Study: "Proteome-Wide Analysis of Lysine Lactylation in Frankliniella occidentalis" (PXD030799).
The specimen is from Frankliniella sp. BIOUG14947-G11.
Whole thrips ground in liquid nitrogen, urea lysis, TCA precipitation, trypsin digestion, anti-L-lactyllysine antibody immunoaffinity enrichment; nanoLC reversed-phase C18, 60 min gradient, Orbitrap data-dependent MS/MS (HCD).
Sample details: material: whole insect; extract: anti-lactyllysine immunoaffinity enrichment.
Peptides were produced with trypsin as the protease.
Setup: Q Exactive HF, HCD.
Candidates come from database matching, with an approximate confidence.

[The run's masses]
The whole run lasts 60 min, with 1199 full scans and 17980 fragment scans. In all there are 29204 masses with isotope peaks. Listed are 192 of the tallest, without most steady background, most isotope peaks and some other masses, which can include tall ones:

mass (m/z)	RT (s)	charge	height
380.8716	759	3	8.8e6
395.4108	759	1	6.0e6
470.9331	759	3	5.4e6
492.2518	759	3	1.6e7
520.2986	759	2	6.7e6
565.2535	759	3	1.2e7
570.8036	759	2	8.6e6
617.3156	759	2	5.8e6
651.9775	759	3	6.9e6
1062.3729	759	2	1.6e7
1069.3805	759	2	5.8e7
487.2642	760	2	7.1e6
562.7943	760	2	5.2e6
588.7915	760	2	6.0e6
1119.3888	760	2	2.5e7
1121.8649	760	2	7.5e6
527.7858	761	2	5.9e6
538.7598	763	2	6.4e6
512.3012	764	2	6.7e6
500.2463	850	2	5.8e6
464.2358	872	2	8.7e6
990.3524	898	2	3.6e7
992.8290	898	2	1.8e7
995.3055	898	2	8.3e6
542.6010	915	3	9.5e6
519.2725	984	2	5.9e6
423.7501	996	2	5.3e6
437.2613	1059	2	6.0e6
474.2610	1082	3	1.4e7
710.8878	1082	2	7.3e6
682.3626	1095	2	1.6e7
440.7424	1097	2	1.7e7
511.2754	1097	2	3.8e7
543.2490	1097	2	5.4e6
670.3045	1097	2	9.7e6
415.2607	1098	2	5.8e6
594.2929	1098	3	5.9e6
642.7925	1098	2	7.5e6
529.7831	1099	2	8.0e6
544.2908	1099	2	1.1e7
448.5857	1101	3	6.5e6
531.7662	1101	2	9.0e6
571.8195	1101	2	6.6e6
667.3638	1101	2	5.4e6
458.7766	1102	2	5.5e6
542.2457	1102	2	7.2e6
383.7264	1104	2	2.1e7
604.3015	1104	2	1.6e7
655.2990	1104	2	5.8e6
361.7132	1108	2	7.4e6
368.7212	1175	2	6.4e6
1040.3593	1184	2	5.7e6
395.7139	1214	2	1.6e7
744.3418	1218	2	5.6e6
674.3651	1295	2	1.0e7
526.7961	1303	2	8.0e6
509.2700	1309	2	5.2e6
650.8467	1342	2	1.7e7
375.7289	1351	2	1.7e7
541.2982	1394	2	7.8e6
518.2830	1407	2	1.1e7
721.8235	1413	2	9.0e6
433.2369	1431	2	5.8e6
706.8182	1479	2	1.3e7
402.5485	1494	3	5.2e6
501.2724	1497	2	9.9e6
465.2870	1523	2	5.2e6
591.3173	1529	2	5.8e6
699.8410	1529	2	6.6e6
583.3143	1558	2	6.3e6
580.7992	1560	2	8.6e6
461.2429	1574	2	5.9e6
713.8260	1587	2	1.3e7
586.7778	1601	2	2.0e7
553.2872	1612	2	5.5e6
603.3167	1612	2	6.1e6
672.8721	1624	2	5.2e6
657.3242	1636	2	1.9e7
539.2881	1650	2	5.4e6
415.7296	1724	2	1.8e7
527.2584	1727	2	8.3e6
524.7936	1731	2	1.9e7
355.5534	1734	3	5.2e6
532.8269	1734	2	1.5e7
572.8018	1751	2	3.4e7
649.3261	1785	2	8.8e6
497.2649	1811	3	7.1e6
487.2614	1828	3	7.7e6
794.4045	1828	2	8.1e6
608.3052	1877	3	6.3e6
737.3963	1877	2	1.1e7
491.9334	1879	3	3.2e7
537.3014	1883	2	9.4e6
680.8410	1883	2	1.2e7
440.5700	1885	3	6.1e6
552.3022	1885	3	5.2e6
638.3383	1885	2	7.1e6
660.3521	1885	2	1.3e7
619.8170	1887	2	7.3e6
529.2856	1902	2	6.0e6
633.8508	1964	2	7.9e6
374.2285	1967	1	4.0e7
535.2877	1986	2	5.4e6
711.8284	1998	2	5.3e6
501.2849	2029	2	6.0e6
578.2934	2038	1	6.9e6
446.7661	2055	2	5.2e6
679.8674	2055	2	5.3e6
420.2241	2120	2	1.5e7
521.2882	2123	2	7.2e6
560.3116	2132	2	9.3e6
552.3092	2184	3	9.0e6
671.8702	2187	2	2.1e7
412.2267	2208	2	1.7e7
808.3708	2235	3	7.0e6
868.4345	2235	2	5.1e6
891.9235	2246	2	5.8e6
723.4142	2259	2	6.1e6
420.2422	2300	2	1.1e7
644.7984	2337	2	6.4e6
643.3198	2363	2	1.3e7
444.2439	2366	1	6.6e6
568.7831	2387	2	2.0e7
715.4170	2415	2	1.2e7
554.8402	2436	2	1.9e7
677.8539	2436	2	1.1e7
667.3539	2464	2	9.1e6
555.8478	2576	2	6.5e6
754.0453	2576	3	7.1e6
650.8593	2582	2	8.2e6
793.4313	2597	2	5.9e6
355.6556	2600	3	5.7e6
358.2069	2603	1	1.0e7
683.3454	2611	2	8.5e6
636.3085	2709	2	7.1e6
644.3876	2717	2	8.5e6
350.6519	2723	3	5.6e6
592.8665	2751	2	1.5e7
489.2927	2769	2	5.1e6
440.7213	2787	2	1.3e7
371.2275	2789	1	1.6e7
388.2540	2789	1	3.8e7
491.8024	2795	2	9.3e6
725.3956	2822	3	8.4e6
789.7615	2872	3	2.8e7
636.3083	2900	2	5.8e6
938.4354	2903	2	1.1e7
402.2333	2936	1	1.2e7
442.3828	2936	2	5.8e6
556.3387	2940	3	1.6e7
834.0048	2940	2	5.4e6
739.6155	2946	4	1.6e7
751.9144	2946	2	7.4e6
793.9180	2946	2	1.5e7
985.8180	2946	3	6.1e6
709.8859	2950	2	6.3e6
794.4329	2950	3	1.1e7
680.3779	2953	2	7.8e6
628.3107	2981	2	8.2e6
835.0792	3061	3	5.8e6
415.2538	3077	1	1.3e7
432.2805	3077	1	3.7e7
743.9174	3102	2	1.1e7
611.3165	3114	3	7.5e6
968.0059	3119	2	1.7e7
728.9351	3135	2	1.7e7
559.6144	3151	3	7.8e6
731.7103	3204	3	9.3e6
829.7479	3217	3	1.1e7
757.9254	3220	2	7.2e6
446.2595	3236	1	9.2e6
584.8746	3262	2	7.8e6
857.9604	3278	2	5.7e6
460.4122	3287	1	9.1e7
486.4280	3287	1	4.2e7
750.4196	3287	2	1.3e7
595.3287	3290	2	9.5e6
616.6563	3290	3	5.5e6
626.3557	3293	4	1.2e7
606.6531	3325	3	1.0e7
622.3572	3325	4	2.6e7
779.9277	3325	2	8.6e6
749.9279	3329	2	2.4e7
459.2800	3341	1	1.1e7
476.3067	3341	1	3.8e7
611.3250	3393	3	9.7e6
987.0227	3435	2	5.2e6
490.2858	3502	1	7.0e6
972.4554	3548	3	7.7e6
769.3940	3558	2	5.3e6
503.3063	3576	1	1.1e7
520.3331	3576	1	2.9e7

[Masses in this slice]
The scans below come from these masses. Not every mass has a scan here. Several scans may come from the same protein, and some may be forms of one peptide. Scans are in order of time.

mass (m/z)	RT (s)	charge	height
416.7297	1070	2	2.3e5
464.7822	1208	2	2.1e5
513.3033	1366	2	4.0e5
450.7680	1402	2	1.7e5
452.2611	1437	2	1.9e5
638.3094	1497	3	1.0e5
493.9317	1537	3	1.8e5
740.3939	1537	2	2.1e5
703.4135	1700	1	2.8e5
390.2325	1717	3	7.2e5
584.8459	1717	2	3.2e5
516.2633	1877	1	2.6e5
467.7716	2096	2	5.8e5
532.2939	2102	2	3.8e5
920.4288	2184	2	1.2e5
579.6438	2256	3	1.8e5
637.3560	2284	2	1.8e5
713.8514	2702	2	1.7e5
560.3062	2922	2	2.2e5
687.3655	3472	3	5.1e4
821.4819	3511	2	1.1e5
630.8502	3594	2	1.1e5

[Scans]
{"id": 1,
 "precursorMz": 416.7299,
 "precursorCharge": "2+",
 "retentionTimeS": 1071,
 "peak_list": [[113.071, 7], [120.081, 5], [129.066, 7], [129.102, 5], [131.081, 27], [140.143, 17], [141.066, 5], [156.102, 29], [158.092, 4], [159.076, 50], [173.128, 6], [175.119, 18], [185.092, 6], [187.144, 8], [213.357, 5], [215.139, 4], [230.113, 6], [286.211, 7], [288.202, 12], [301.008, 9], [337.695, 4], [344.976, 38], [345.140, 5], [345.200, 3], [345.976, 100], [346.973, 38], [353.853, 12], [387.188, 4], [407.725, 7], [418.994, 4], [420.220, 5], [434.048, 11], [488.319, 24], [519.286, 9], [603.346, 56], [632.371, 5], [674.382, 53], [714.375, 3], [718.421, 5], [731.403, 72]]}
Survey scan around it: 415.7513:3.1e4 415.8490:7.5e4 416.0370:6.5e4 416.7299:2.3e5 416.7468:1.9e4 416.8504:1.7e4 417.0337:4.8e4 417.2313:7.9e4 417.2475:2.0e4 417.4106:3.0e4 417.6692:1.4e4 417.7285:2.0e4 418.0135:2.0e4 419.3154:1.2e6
Shortlist:
1. TGADK[Lactyl]LR, 90%
From: Staphylococcal nuclease domain-containing protein 1 (LOC113203370, A0A6J1RXX4, Frankliniella occidentalis)
Fragment ions:
129.066 int GA
131.081 a2
141.066 b2-H2O
158.092 y1-NH3
159.076 b2
175.119 y1
230.113 b3
288.202 y2
337.695 y5 2+
345.140 b4
387.188 int ADK[Lactyl]
407.725 prec-H2O 2+
488.319 y3
603.346 y4
674.382 y5
714.375 y6-NH3
731.403 y6

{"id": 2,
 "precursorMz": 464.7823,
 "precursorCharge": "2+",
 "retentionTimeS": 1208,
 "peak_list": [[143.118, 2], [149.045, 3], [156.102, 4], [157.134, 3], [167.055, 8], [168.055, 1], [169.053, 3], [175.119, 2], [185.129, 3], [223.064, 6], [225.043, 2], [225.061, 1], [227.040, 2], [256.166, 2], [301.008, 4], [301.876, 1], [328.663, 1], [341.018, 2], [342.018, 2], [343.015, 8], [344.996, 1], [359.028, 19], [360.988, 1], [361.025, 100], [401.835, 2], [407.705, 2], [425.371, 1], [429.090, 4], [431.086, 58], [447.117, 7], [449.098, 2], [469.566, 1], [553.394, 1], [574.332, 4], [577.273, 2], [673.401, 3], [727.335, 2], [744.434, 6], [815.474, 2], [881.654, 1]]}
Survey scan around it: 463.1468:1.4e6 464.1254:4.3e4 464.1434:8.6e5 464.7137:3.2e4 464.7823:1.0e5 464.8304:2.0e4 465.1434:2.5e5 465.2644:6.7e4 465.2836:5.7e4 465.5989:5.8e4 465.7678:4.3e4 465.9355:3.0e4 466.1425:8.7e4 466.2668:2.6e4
Shortlist:
1. LAAVQK[Lactyl]AR, 40%
2. something else, 60%
From: Importin subunit alpha (LOC113217419, A0A6J1TK28, Frankliniella occidentalis), if the peptide is right
Fragment ions:
157.134 a2
175.119 y1
185.129 b2
256.166 b3
574.332 y4
673.401 y5
744.434 y6
815.474 y7

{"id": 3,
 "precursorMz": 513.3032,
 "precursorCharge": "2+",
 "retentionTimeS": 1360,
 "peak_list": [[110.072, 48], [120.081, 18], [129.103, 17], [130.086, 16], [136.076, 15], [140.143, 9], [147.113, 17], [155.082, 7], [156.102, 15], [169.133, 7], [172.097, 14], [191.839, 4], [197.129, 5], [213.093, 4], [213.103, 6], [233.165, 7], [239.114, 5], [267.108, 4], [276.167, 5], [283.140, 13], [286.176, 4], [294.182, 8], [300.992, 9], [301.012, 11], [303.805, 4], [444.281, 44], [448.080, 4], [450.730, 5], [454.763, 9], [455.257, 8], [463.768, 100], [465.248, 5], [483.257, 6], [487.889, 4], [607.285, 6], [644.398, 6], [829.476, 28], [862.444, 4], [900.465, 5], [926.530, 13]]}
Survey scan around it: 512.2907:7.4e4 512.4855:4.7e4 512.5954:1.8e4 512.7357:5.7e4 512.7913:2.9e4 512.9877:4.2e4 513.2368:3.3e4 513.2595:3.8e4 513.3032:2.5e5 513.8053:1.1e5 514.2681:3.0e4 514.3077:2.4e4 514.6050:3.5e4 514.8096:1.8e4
Shortlist:
1. VPGQSLPK[Lactyl]K, 90%
From: Staphylococcal nuclease domain-containing protein 1 (LOC113203370, A0A6J1RXX4, Frankliniella occidentalis)
Fragment ions:
129.103 y1-H2O
130.086 y1-NH3
147.113 y1
155.082 int PG
169.133 a2
197.129 b2
283.140 int PGQ
444.281 y3
454.763 y8-H2O 2+
455.257 y8-NH3 2+
463.768 y8 2+
483.257 int PGQSL
644.398 y5
829.476 y7
926.530 y8

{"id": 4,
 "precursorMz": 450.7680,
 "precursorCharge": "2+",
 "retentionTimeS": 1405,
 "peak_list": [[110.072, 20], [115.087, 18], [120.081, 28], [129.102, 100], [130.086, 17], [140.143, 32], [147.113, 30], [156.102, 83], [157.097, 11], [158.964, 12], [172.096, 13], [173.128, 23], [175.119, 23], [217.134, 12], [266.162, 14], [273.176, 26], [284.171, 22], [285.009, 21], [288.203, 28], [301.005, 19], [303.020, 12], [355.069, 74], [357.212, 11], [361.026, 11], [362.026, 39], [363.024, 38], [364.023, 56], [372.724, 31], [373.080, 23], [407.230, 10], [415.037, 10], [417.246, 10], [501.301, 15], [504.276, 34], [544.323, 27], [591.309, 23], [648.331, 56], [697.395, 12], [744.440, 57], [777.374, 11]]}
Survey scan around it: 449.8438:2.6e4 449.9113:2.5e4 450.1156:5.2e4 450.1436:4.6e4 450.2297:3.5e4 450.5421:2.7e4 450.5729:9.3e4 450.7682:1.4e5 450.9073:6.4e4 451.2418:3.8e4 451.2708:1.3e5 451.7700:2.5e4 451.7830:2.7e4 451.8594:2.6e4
Shortlist:
1. GVK[Lactyl]FLHK, 90%
From: thioredoxin-disulfide reductase (NADPH) (LOC113201828, A0A6J1RX75, Frankliniella occidentalis)
Fragment ions:
110.072 imm(H)
120.081 imm(F)
129.102 a2
130.086 y1-NH3
147.113 y1
157.097 b2
266.162 y2-H2O
284.171 y2
357.212 b3
372.724 y5 2+
504.276 b4
544.323 y4
744.440 y5

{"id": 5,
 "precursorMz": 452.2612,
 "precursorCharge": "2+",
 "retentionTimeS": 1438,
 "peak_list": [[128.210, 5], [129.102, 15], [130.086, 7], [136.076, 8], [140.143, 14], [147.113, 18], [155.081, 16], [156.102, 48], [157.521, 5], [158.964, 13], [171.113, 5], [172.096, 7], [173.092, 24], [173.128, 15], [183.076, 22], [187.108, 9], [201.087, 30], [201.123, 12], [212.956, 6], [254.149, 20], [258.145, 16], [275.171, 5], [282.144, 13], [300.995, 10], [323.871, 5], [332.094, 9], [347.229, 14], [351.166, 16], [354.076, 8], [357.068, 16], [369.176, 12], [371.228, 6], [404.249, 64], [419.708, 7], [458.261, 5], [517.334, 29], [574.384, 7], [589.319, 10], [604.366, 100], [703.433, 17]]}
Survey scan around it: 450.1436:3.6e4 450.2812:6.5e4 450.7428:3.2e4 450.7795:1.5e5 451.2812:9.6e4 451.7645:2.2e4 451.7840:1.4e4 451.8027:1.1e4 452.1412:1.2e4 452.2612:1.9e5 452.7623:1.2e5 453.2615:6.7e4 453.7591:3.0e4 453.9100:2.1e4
Shortlist:
1. EAVSLGK[Lactyl]K, 90%
From: thioredoxin-disulfide reductase (NADPH) (LOC113201828, A0A6J1RX75, Frankliniella occidentalis)
Fragment ions:
129.102 y1-H2O
130.086 y1-NH3
147.113 y1
171.113 int AV
173.092 a2
173.128 int SL-CO
183.076 b2-H2O
187.108 int VS
201.087 b2
201.123 int SL
258.145 int GK[Lactyl]
282.144 b3-H2O
347.229 y2
369.176 b4-H2O
371.228 int LGK[Lactyl]
404.249 y3
458.261 int SLGK[Lactyl]
517.334 y4
604.366 y5
703.433 y6

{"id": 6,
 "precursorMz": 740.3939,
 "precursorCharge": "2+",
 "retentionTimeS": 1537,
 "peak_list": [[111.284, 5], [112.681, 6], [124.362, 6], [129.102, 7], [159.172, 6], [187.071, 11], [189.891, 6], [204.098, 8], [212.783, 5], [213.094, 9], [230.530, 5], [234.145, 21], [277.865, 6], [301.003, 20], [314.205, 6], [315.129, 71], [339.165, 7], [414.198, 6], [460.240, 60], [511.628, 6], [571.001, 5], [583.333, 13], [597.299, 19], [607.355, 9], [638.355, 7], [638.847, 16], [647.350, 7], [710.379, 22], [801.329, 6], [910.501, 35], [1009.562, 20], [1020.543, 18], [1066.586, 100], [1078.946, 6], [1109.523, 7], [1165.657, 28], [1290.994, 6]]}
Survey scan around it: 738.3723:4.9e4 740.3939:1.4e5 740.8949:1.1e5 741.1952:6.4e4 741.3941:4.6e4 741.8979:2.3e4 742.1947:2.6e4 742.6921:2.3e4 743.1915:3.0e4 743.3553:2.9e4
Shortlist:
1. ADQVGVK[Lactyl]LHPESK, 90%
From: thioredoxin-disulfide reductase (NADPH) (LOC113201828, A0A6J1RX75, Frankliniella occidentalis)
Fragment ions:
129.102 y1-H2O
187.071 b2
234.145 y2
314.205 int K[Lactyl]L
315.129 b3
414.198 b4
460.240 y4
583.333 y10 2+
597.299 y5
638.355 y11-H2O 2+
638.847 y11-NH3 2+
710.379 y6
910.501 y7
1009.562 y8
1020.543 b9
1066.586 y9
1165.657 y10

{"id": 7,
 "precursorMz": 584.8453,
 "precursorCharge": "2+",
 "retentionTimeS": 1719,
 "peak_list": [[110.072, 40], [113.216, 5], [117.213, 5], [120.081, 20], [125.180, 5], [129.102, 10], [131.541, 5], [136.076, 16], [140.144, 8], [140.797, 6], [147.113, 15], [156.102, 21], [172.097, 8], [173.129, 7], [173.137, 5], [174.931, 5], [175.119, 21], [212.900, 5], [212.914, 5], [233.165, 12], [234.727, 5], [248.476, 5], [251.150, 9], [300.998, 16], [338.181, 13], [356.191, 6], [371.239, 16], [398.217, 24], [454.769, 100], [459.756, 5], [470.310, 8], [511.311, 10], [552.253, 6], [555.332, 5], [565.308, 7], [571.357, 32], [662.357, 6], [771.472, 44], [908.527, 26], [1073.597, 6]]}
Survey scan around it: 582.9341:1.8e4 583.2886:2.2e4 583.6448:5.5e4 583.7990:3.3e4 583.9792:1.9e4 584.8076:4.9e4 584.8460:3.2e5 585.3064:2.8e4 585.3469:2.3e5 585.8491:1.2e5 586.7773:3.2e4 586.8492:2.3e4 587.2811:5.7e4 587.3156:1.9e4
Shortlist:
1. FLHK[Lactyl]TVPVR, 90%
From: thioredoxin-disulfide reductase (NADPH) (LOC113201828, A0A6J1RX75, Frankliniella occidentalis)
Fragment ions:
110.072 imm(H)
120.081 imm(F)
175.119 y1
233.165 a2
251.150 int LH
338.181 int HK[Lactyl]
371.239 y3
398.217 b3
454.769 y7 2+
470.310 y4
511.311 y8 2+
571.357 y5
771.472 y6
908.527 y7

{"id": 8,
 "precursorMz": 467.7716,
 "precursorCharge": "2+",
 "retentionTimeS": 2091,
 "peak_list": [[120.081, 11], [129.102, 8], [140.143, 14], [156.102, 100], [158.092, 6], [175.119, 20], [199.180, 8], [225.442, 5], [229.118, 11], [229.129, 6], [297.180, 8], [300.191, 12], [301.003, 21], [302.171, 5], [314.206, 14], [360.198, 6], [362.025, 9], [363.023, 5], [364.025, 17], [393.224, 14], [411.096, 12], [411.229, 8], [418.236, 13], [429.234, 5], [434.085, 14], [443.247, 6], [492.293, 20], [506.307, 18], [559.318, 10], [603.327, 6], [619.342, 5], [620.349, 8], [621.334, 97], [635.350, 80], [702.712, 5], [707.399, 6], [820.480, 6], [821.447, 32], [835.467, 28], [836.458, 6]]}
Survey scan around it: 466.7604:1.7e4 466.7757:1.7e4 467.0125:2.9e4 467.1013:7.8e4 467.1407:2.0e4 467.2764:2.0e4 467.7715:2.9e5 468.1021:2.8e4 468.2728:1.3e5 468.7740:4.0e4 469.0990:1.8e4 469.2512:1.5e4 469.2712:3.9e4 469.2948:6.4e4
Shortlist:
1. VK[Lactyl]EFLAR, 90%
From: UTP--glucose-1-phosphate uridylyltransferase (LOC113207182, A0A9C6U836, Frankliniella occidentalis)
Fragment ions:
120.081 imm(F)
158.092 y1-NH3
175.119 y1
229.129 y2-NH3
300.191 b2
418.236 y6 2+
429.234 b3
506.307 y4
635.350 y5
835.467 y6

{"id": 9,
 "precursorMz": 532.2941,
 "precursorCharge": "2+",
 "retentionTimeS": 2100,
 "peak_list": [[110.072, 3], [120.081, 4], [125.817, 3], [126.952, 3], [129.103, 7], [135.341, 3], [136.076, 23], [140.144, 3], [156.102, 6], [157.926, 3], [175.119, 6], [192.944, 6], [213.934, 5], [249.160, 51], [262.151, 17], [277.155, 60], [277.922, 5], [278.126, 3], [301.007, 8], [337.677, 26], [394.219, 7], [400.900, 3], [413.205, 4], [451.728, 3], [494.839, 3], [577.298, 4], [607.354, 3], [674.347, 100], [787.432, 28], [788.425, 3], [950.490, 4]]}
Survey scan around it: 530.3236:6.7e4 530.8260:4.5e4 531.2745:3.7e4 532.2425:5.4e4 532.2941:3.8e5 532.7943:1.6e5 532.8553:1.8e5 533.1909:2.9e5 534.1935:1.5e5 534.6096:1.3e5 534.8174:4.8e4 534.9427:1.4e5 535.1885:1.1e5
Shortlist:
1. LYIPK[Lactyl]DSR, 90%
From: Staphylococcal nuclease domain-containing protein 1 (LOC113203370, A0A6J1RXX4, Frankliniella occidentalis)
Fragment ions:
136.076 imm(Y)
175.119 y1
249.160 a2
262.151 y2
277.155 b2
337.677 y5 2+
394.219 y6 2+
413.205 int PK[Lactyl]D
577.298 y4
674.347 y5
787.432 y6
950.490 y7

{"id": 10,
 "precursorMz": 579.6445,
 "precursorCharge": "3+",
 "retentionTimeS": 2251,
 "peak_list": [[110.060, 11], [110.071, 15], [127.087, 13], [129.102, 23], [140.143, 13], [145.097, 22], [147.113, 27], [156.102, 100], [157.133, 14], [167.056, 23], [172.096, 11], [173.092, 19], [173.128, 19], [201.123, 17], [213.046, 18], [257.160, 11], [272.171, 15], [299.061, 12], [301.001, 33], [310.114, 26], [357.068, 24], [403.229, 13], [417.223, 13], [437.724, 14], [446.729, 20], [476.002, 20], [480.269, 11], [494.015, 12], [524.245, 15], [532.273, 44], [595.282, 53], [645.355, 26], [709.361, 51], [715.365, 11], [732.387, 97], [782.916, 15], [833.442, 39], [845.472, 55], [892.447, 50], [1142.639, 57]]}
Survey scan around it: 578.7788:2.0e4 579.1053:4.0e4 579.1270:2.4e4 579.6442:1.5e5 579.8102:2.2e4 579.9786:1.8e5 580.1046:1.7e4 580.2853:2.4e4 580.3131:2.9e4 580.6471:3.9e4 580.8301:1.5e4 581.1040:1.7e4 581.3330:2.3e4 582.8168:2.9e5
Shortlist:
1. ATGDHLPK[Lactyl]LSLEQQK, 90%
From: Flexible cuticle protein 12-like (LOC127751047, A0A9C6X6H5, Frankliniella occidentalis)
Fragment ions:
110.071 imm(H)
129.102 y1-H2O
145.097 a2
147.113 y1
173.092 b2
173.128 int LS-CO
201.123 int LS
257.160 y2-H2O
310.114 int GDH
403.229 y3
437.724 b8-H2O 2+
446.729 b8 2+
532.273 y4
595.282 b6
645.355 y5
715.365 y6-NH3
732.387 y6
782.916 y13 2+
833.442 y14 2+
845.472 y7
892.447 b8
1142.639 y9

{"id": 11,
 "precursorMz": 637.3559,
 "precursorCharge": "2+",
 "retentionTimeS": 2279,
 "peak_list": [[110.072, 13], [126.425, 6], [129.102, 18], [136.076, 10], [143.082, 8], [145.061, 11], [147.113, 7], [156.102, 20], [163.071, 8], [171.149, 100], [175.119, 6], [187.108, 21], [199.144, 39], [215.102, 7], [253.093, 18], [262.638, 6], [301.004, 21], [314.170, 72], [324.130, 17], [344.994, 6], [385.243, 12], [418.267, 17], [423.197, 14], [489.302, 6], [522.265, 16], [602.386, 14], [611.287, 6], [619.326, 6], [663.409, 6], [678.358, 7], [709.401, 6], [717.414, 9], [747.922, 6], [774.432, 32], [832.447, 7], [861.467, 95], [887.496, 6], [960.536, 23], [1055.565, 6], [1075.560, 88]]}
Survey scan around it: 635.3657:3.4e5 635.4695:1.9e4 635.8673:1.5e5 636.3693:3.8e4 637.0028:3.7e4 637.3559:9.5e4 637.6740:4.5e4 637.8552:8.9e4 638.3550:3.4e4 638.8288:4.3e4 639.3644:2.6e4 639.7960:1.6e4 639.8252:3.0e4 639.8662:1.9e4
Shortlist:
1. VVDVSGDLAK[Lactyl]AK, 90%
From: Staphylococcal nuclease domain-containing protein 1 (LOC113203370, A0A6J1RXX4, Frankliniella occidentalis)
Fragment ions:
129.102 y1-H2O
145.061 int SG
147.113 y1
171.149 a2
187.108 int VS
199.144 b2
215.102 int VD
314.170 b3
385.243 int LAK[Lactyl]
418.267 y3
489.302 y4
602.386 y5
717.414 y6
774.432 y7
861.467 y8
960.536 y9
1075.560 y10

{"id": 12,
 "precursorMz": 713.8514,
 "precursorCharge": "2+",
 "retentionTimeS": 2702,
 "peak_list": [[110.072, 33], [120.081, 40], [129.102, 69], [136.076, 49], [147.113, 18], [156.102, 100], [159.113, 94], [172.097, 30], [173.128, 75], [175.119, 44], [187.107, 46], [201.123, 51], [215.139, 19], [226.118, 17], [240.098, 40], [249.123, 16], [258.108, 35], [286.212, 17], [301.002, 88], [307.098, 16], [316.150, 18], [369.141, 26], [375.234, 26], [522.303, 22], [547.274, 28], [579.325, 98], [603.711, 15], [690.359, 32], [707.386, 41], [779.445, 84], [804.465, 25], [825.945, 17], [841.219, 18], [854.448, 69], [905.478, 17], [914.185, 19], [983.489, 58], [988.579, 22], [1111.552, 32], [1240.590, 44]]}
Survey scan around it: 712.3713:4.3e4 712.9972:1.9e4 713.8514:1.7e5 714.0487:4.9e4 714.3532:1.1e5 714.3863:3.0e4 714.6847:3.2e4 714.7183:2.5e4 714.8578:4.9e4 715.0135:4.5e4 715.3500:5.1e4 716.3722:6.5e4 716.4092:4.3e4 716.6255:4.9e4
Shortlist:
1. SVEQEFQGFK[Lactyl]R, 90%
From: UTP--glucose-1-phosphate uridylyltransferase (LOC113207182, A0A9C6U836, Frankliniella occidentalis)
Fragment ions:
120.081 imm(F)
159.113 a2
175.119 y1
187.107 b2
240.098 int EQ-H2O
258.108 int EQ
316.150 b3
375.234 y2
522.303 y3
547.274 y8-H2O 2+
579.325 y4
690.359 y5-NH3
707.386 y5
854.448 y6
983.489 y7
1111.552 y8
1240.590 y9

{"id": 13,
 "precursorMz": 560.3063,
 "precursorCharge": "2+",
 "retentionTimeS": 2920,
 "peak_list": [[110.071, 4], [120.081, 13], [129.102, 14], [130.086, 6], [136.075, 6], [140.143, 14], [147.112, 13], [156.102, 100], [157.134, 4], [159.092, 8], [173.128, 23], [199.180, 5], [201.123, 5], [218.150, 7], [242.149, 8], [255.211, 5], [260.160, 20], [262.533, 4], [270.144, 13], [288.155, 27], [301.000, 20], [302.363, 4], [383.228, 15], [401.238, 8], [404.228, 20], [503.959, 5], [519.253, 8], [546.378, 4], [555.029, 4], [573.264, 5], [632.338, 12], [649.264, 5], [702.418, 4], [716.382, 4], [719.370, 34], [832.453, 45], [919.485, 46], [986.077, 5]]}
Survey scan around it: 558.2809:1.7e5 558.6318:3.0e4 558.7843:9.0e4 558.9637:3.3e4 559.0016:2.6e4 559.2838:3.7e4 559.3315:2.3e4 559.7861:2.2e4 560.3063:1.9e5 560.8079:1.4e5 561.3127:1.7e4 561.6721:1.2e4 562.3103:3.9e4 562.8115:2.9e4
Shortlist:
1. K[Lactyl]SISLDWAK, 90%
From: thioredoxin-disulfide reductase (NADPH) (LOC113201828, A0A6J1RX75, Frankliniella occidentalis)
Fragment ions:
129.102 y1-H2O
130.086 y1-NH3
147.112 y1
159.092 imm(W)
173.128 a1
201.123 y2-NH3
218.150 y2
260.160 a2
270.144 b2-H2O
288.155 b2
383.228 b3-H2O
401.238 b3
404.228 y3
519.253 y4
632.338 y5
716.382 b6
719.370 y6
832.453 y7
919.485 y8

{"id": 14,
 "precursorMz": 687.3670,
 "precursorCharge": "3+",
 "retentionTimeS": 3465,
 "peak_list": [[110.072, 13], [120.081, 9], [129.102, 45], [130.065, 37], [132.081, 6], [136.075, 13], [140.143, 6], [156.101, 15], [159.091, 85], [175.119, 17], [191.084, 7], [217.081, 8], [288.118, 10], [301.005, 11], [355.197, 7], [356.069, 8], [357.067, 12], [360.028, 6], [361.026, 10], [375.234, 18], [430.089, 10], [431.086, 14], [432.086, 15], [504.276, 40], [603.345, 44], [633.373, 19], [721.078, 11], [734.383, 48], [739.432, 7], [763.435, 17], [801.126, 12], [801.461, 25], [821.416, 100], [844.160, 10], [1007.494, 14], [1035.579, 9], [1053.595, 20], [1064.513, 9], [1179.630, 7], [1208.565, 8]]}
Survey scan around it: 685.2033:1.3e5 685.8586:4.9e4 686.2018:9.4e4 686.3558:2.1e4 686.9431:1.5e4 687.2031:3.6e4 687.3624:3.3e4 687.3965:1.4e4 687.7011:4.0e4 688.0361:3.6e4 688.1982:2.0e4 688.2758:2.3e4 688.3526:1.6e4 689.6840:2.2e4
Shortlist:
1. ESALKPLLGSGWSMVEK[Lactyl]R, 90%
From: 4a-hydroxytetrahydrobiopterin dehydratase (LOC113204592, A0A9C6X7K0, Frankliniella occidentalis)
Fragment ions:
159.091 imm(W)
175.119 y1
217.081 b2
288.118 b3
375.234 y2
504.276 y3
603.345 y4
734.383 y5
739.432 b7
821.416 y6
1007.494 y7
1035.579 b11-H2O
1053.595 b11
1064.513 y8
1208.565 y10

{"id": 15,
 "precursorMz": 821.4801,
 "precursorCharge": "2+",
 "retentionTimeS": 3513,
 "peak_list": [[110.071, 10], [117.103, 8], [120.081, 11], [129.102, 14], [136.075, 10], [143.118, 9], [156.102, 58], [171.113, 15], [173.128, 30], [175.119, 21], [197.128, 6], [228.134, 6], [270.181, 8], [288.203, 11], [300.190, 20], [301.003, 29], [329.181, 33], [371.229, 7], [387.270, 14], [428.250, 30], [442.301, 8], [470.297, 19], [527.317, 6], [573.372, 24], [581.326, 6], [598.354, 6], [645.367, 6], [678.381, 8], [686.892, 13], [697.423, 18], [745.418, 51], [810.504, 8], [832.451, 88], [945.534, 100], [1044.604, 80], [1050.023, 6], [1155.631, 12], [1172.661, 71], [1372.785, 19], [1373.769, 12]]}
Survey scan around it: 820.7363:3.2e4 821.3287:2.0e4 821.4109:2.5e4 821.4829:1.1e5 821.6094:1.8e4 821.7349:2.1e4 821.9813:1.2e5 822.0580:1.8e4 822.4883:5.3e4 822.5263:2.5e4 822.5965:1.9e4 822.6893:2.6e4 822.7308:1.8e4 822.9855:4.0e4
Shortlist:
1. GIVK[Lactyl]QVLSGDSVVIR, 90%
From: Staphylococcal nuclease domain-containing protein 1 (LOC113203370, A0A6J1RXX4, Frankliniella occidentalis)
Fragment ions:
143.118 a2
171.113 b2
175.119 y1
228.134 int QV
270.181 b3
288.203 y2
300.190 int VK[Lactyl]
329.181 int K[Lactyl]Q
387.270 y3
428.250 int VK[Lactyl]Q
442.301 a4
470.297 b4
527.317 int VK[Lactyl]QV
573.372 y5
581.326 b5-NH3
598.354 b5
678.381 y12-NH3 2+
686.892 y12 2+
697.423 b6
745.418 y7
810.504 b7
832.451 y8
945.534 y9
1044.604 y10
1155.631 y11-NH3
1172.661 y11
1372.785 y12

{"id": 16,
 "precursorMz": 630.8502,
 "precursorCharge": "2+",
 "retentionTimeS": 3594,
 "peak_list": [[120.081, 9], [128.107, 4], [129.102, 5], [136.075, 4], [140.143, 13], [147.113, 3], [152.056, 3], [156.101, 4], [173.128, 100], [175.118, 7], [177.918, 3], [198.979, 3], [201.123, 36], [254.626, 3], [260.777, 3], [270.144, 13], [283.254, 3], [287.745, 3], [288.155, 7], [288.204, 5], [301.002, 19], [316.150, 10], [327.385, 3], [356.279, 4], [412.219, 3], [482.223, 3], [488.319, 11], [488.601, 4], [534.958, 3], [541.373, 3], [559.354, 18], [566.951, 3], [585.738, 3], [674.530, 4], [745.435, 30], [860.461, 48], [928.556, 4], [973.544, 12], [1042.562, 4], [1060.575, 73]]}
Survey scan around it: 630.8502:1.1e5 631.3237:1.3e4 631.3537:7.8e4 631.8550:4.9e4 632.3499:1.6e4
Shortlist:
1. SISLDWAK[Lactyl]LR, 90%
From: thioredoxin-disulfide reductase (NADPH) (LOC113201828, A0A6J1RX75, Frankliniella occidentalis)
Fragment ions:
173.128 a2
175.118 y1
201.123 b2
270.144 b3-H2O
288.155 b3
288.204 y2
316.150 int SLD
488.319 y3
559.354 y4
745.435 y5
860.461 y6
973.544 y7
1042.562 y8-H2O
1060.575 y8

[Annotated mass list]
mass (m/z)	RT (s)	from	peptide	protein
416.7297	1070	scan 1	TGADK[Lactyl]LR	Staphylococcal nuclease domain-containing protein 1 (A0A6J1RXX4)
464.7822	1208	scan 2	LAAVQK[Lactyl]AR (only a guess)	Importin subunit alpha (A0A6J1TK28), if the peptide is right
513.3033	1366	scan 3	VPGQSLPK[Lactyl]K	Staphylococcal nuclease domain-containing protein 1 (A0A6J1RXX4)
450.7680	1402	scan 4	GVK[Lactyl]FLHK	thioredoxin-disulfide reductase (NADPH) (A0A6J1RX75)
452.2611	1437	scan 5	EAVSLGK[Lactyl]K	thioredoxin-disulfide reductase (NADPH) (A0A6J1RX75)
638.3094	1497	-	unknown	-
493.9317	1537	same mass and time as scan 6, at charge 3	ADQVGVK[Lactyl]LHPESK	thioredoxin-disulfide reductase (NADPH) (A0A6J1RX75)
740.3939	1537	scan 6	ADQVGVK[Lactyl]LHPESK	thioredoxin-disulfide reductase (NADPH) (A0A6J1RX75)
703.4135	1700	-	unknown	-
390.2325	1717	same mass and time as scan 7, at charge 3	FLHK[Lactyl]TVPVR	thioredoxin-disulfide reductase (NADPH) (A0A6J1RX75)
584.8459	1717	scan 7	FLHK[Lactyl]TVPVR	thioredoxin-disulfide reductase (NADPH) (A0A6J1RX75)
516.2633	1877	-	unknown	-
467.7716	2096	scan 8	VK[Lactyl]EFLAR	UTP--glucose-1-phosphate uridylyltransferase (A0A9C6U836)
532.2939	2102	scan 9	LYIPK[Lactyl]DSR	Staphylococcal nuclease domain-containing protein 1 (A0A6J1RXX4)
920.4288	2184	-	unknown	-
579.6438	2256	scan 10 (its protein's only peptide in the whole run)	ATGDHLPK[Lactyl]LSLEQQK	Flexible cuticle protein 12-like (A0A9C6X6H5) (rests on one peptide)
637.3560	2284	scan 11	VVDVSGDLAK[Lactyl]AK	Staphylococcal nuclease domain-containing protein 1 (A0A6J1RXX4)
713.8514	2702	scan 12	SVEQEFQGFK[Lactyl]R	UTP--glucose-1-phosphate uridylyltransferase (A0A9C6U836)
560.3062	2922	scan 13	K[Lactyl]SISLDWAK	thioredoxin-disulfide reductase (NADPH) (A0A6J1RX75)
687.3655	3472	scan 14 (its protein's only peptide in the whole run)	ESALKPLLGSGWSMVEK[Lactyl]R	4a-hydroxytetrahydrobiopterin dehydratase (A0A9C6X7K0) (rests on one peptide)
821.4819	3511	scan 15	GIVK[Lactyl]QVLSGDSVVIR	Staphylococcal nuclease domain-containing protein 1 (A0A6J1RXX4)
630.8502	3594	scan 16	SISLDWAK[Lactyl]LR	thioredoxin-disulfide reductase (NADPH) (A0A6J1RX75)

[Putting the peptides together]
- Scans 1, 3, 9, 11 and 15: 5 peptides of Staphylococcal nuclease domain-containing protein 1 (LOC113203370, A0A6J1RXX4, Frankliniella occidentalis). These scans cover residues 13-27, 294-300, 345-353, 493-504 and 531-538 of its 897 residues.
- Scans 4, 5, 6, 7, 13 and 16: 6 peptides of thioredoxin-disulfide reductase (NADPH) (LOC113201828, A0A6J1RX75, Frankliniella occidentalis). These scans cover residues 72-79, 136-146, 288-299 and 343-355 of its 539 residues.
- Scans 8 and 12: 2 peptides of UTP--glucose-1-phosphate uridylyltransferase (LOC113207182, A0A9C6U836, Frankliniella occidentalis). These scans cover residues 162-172 and 549-555 of its 618 residues.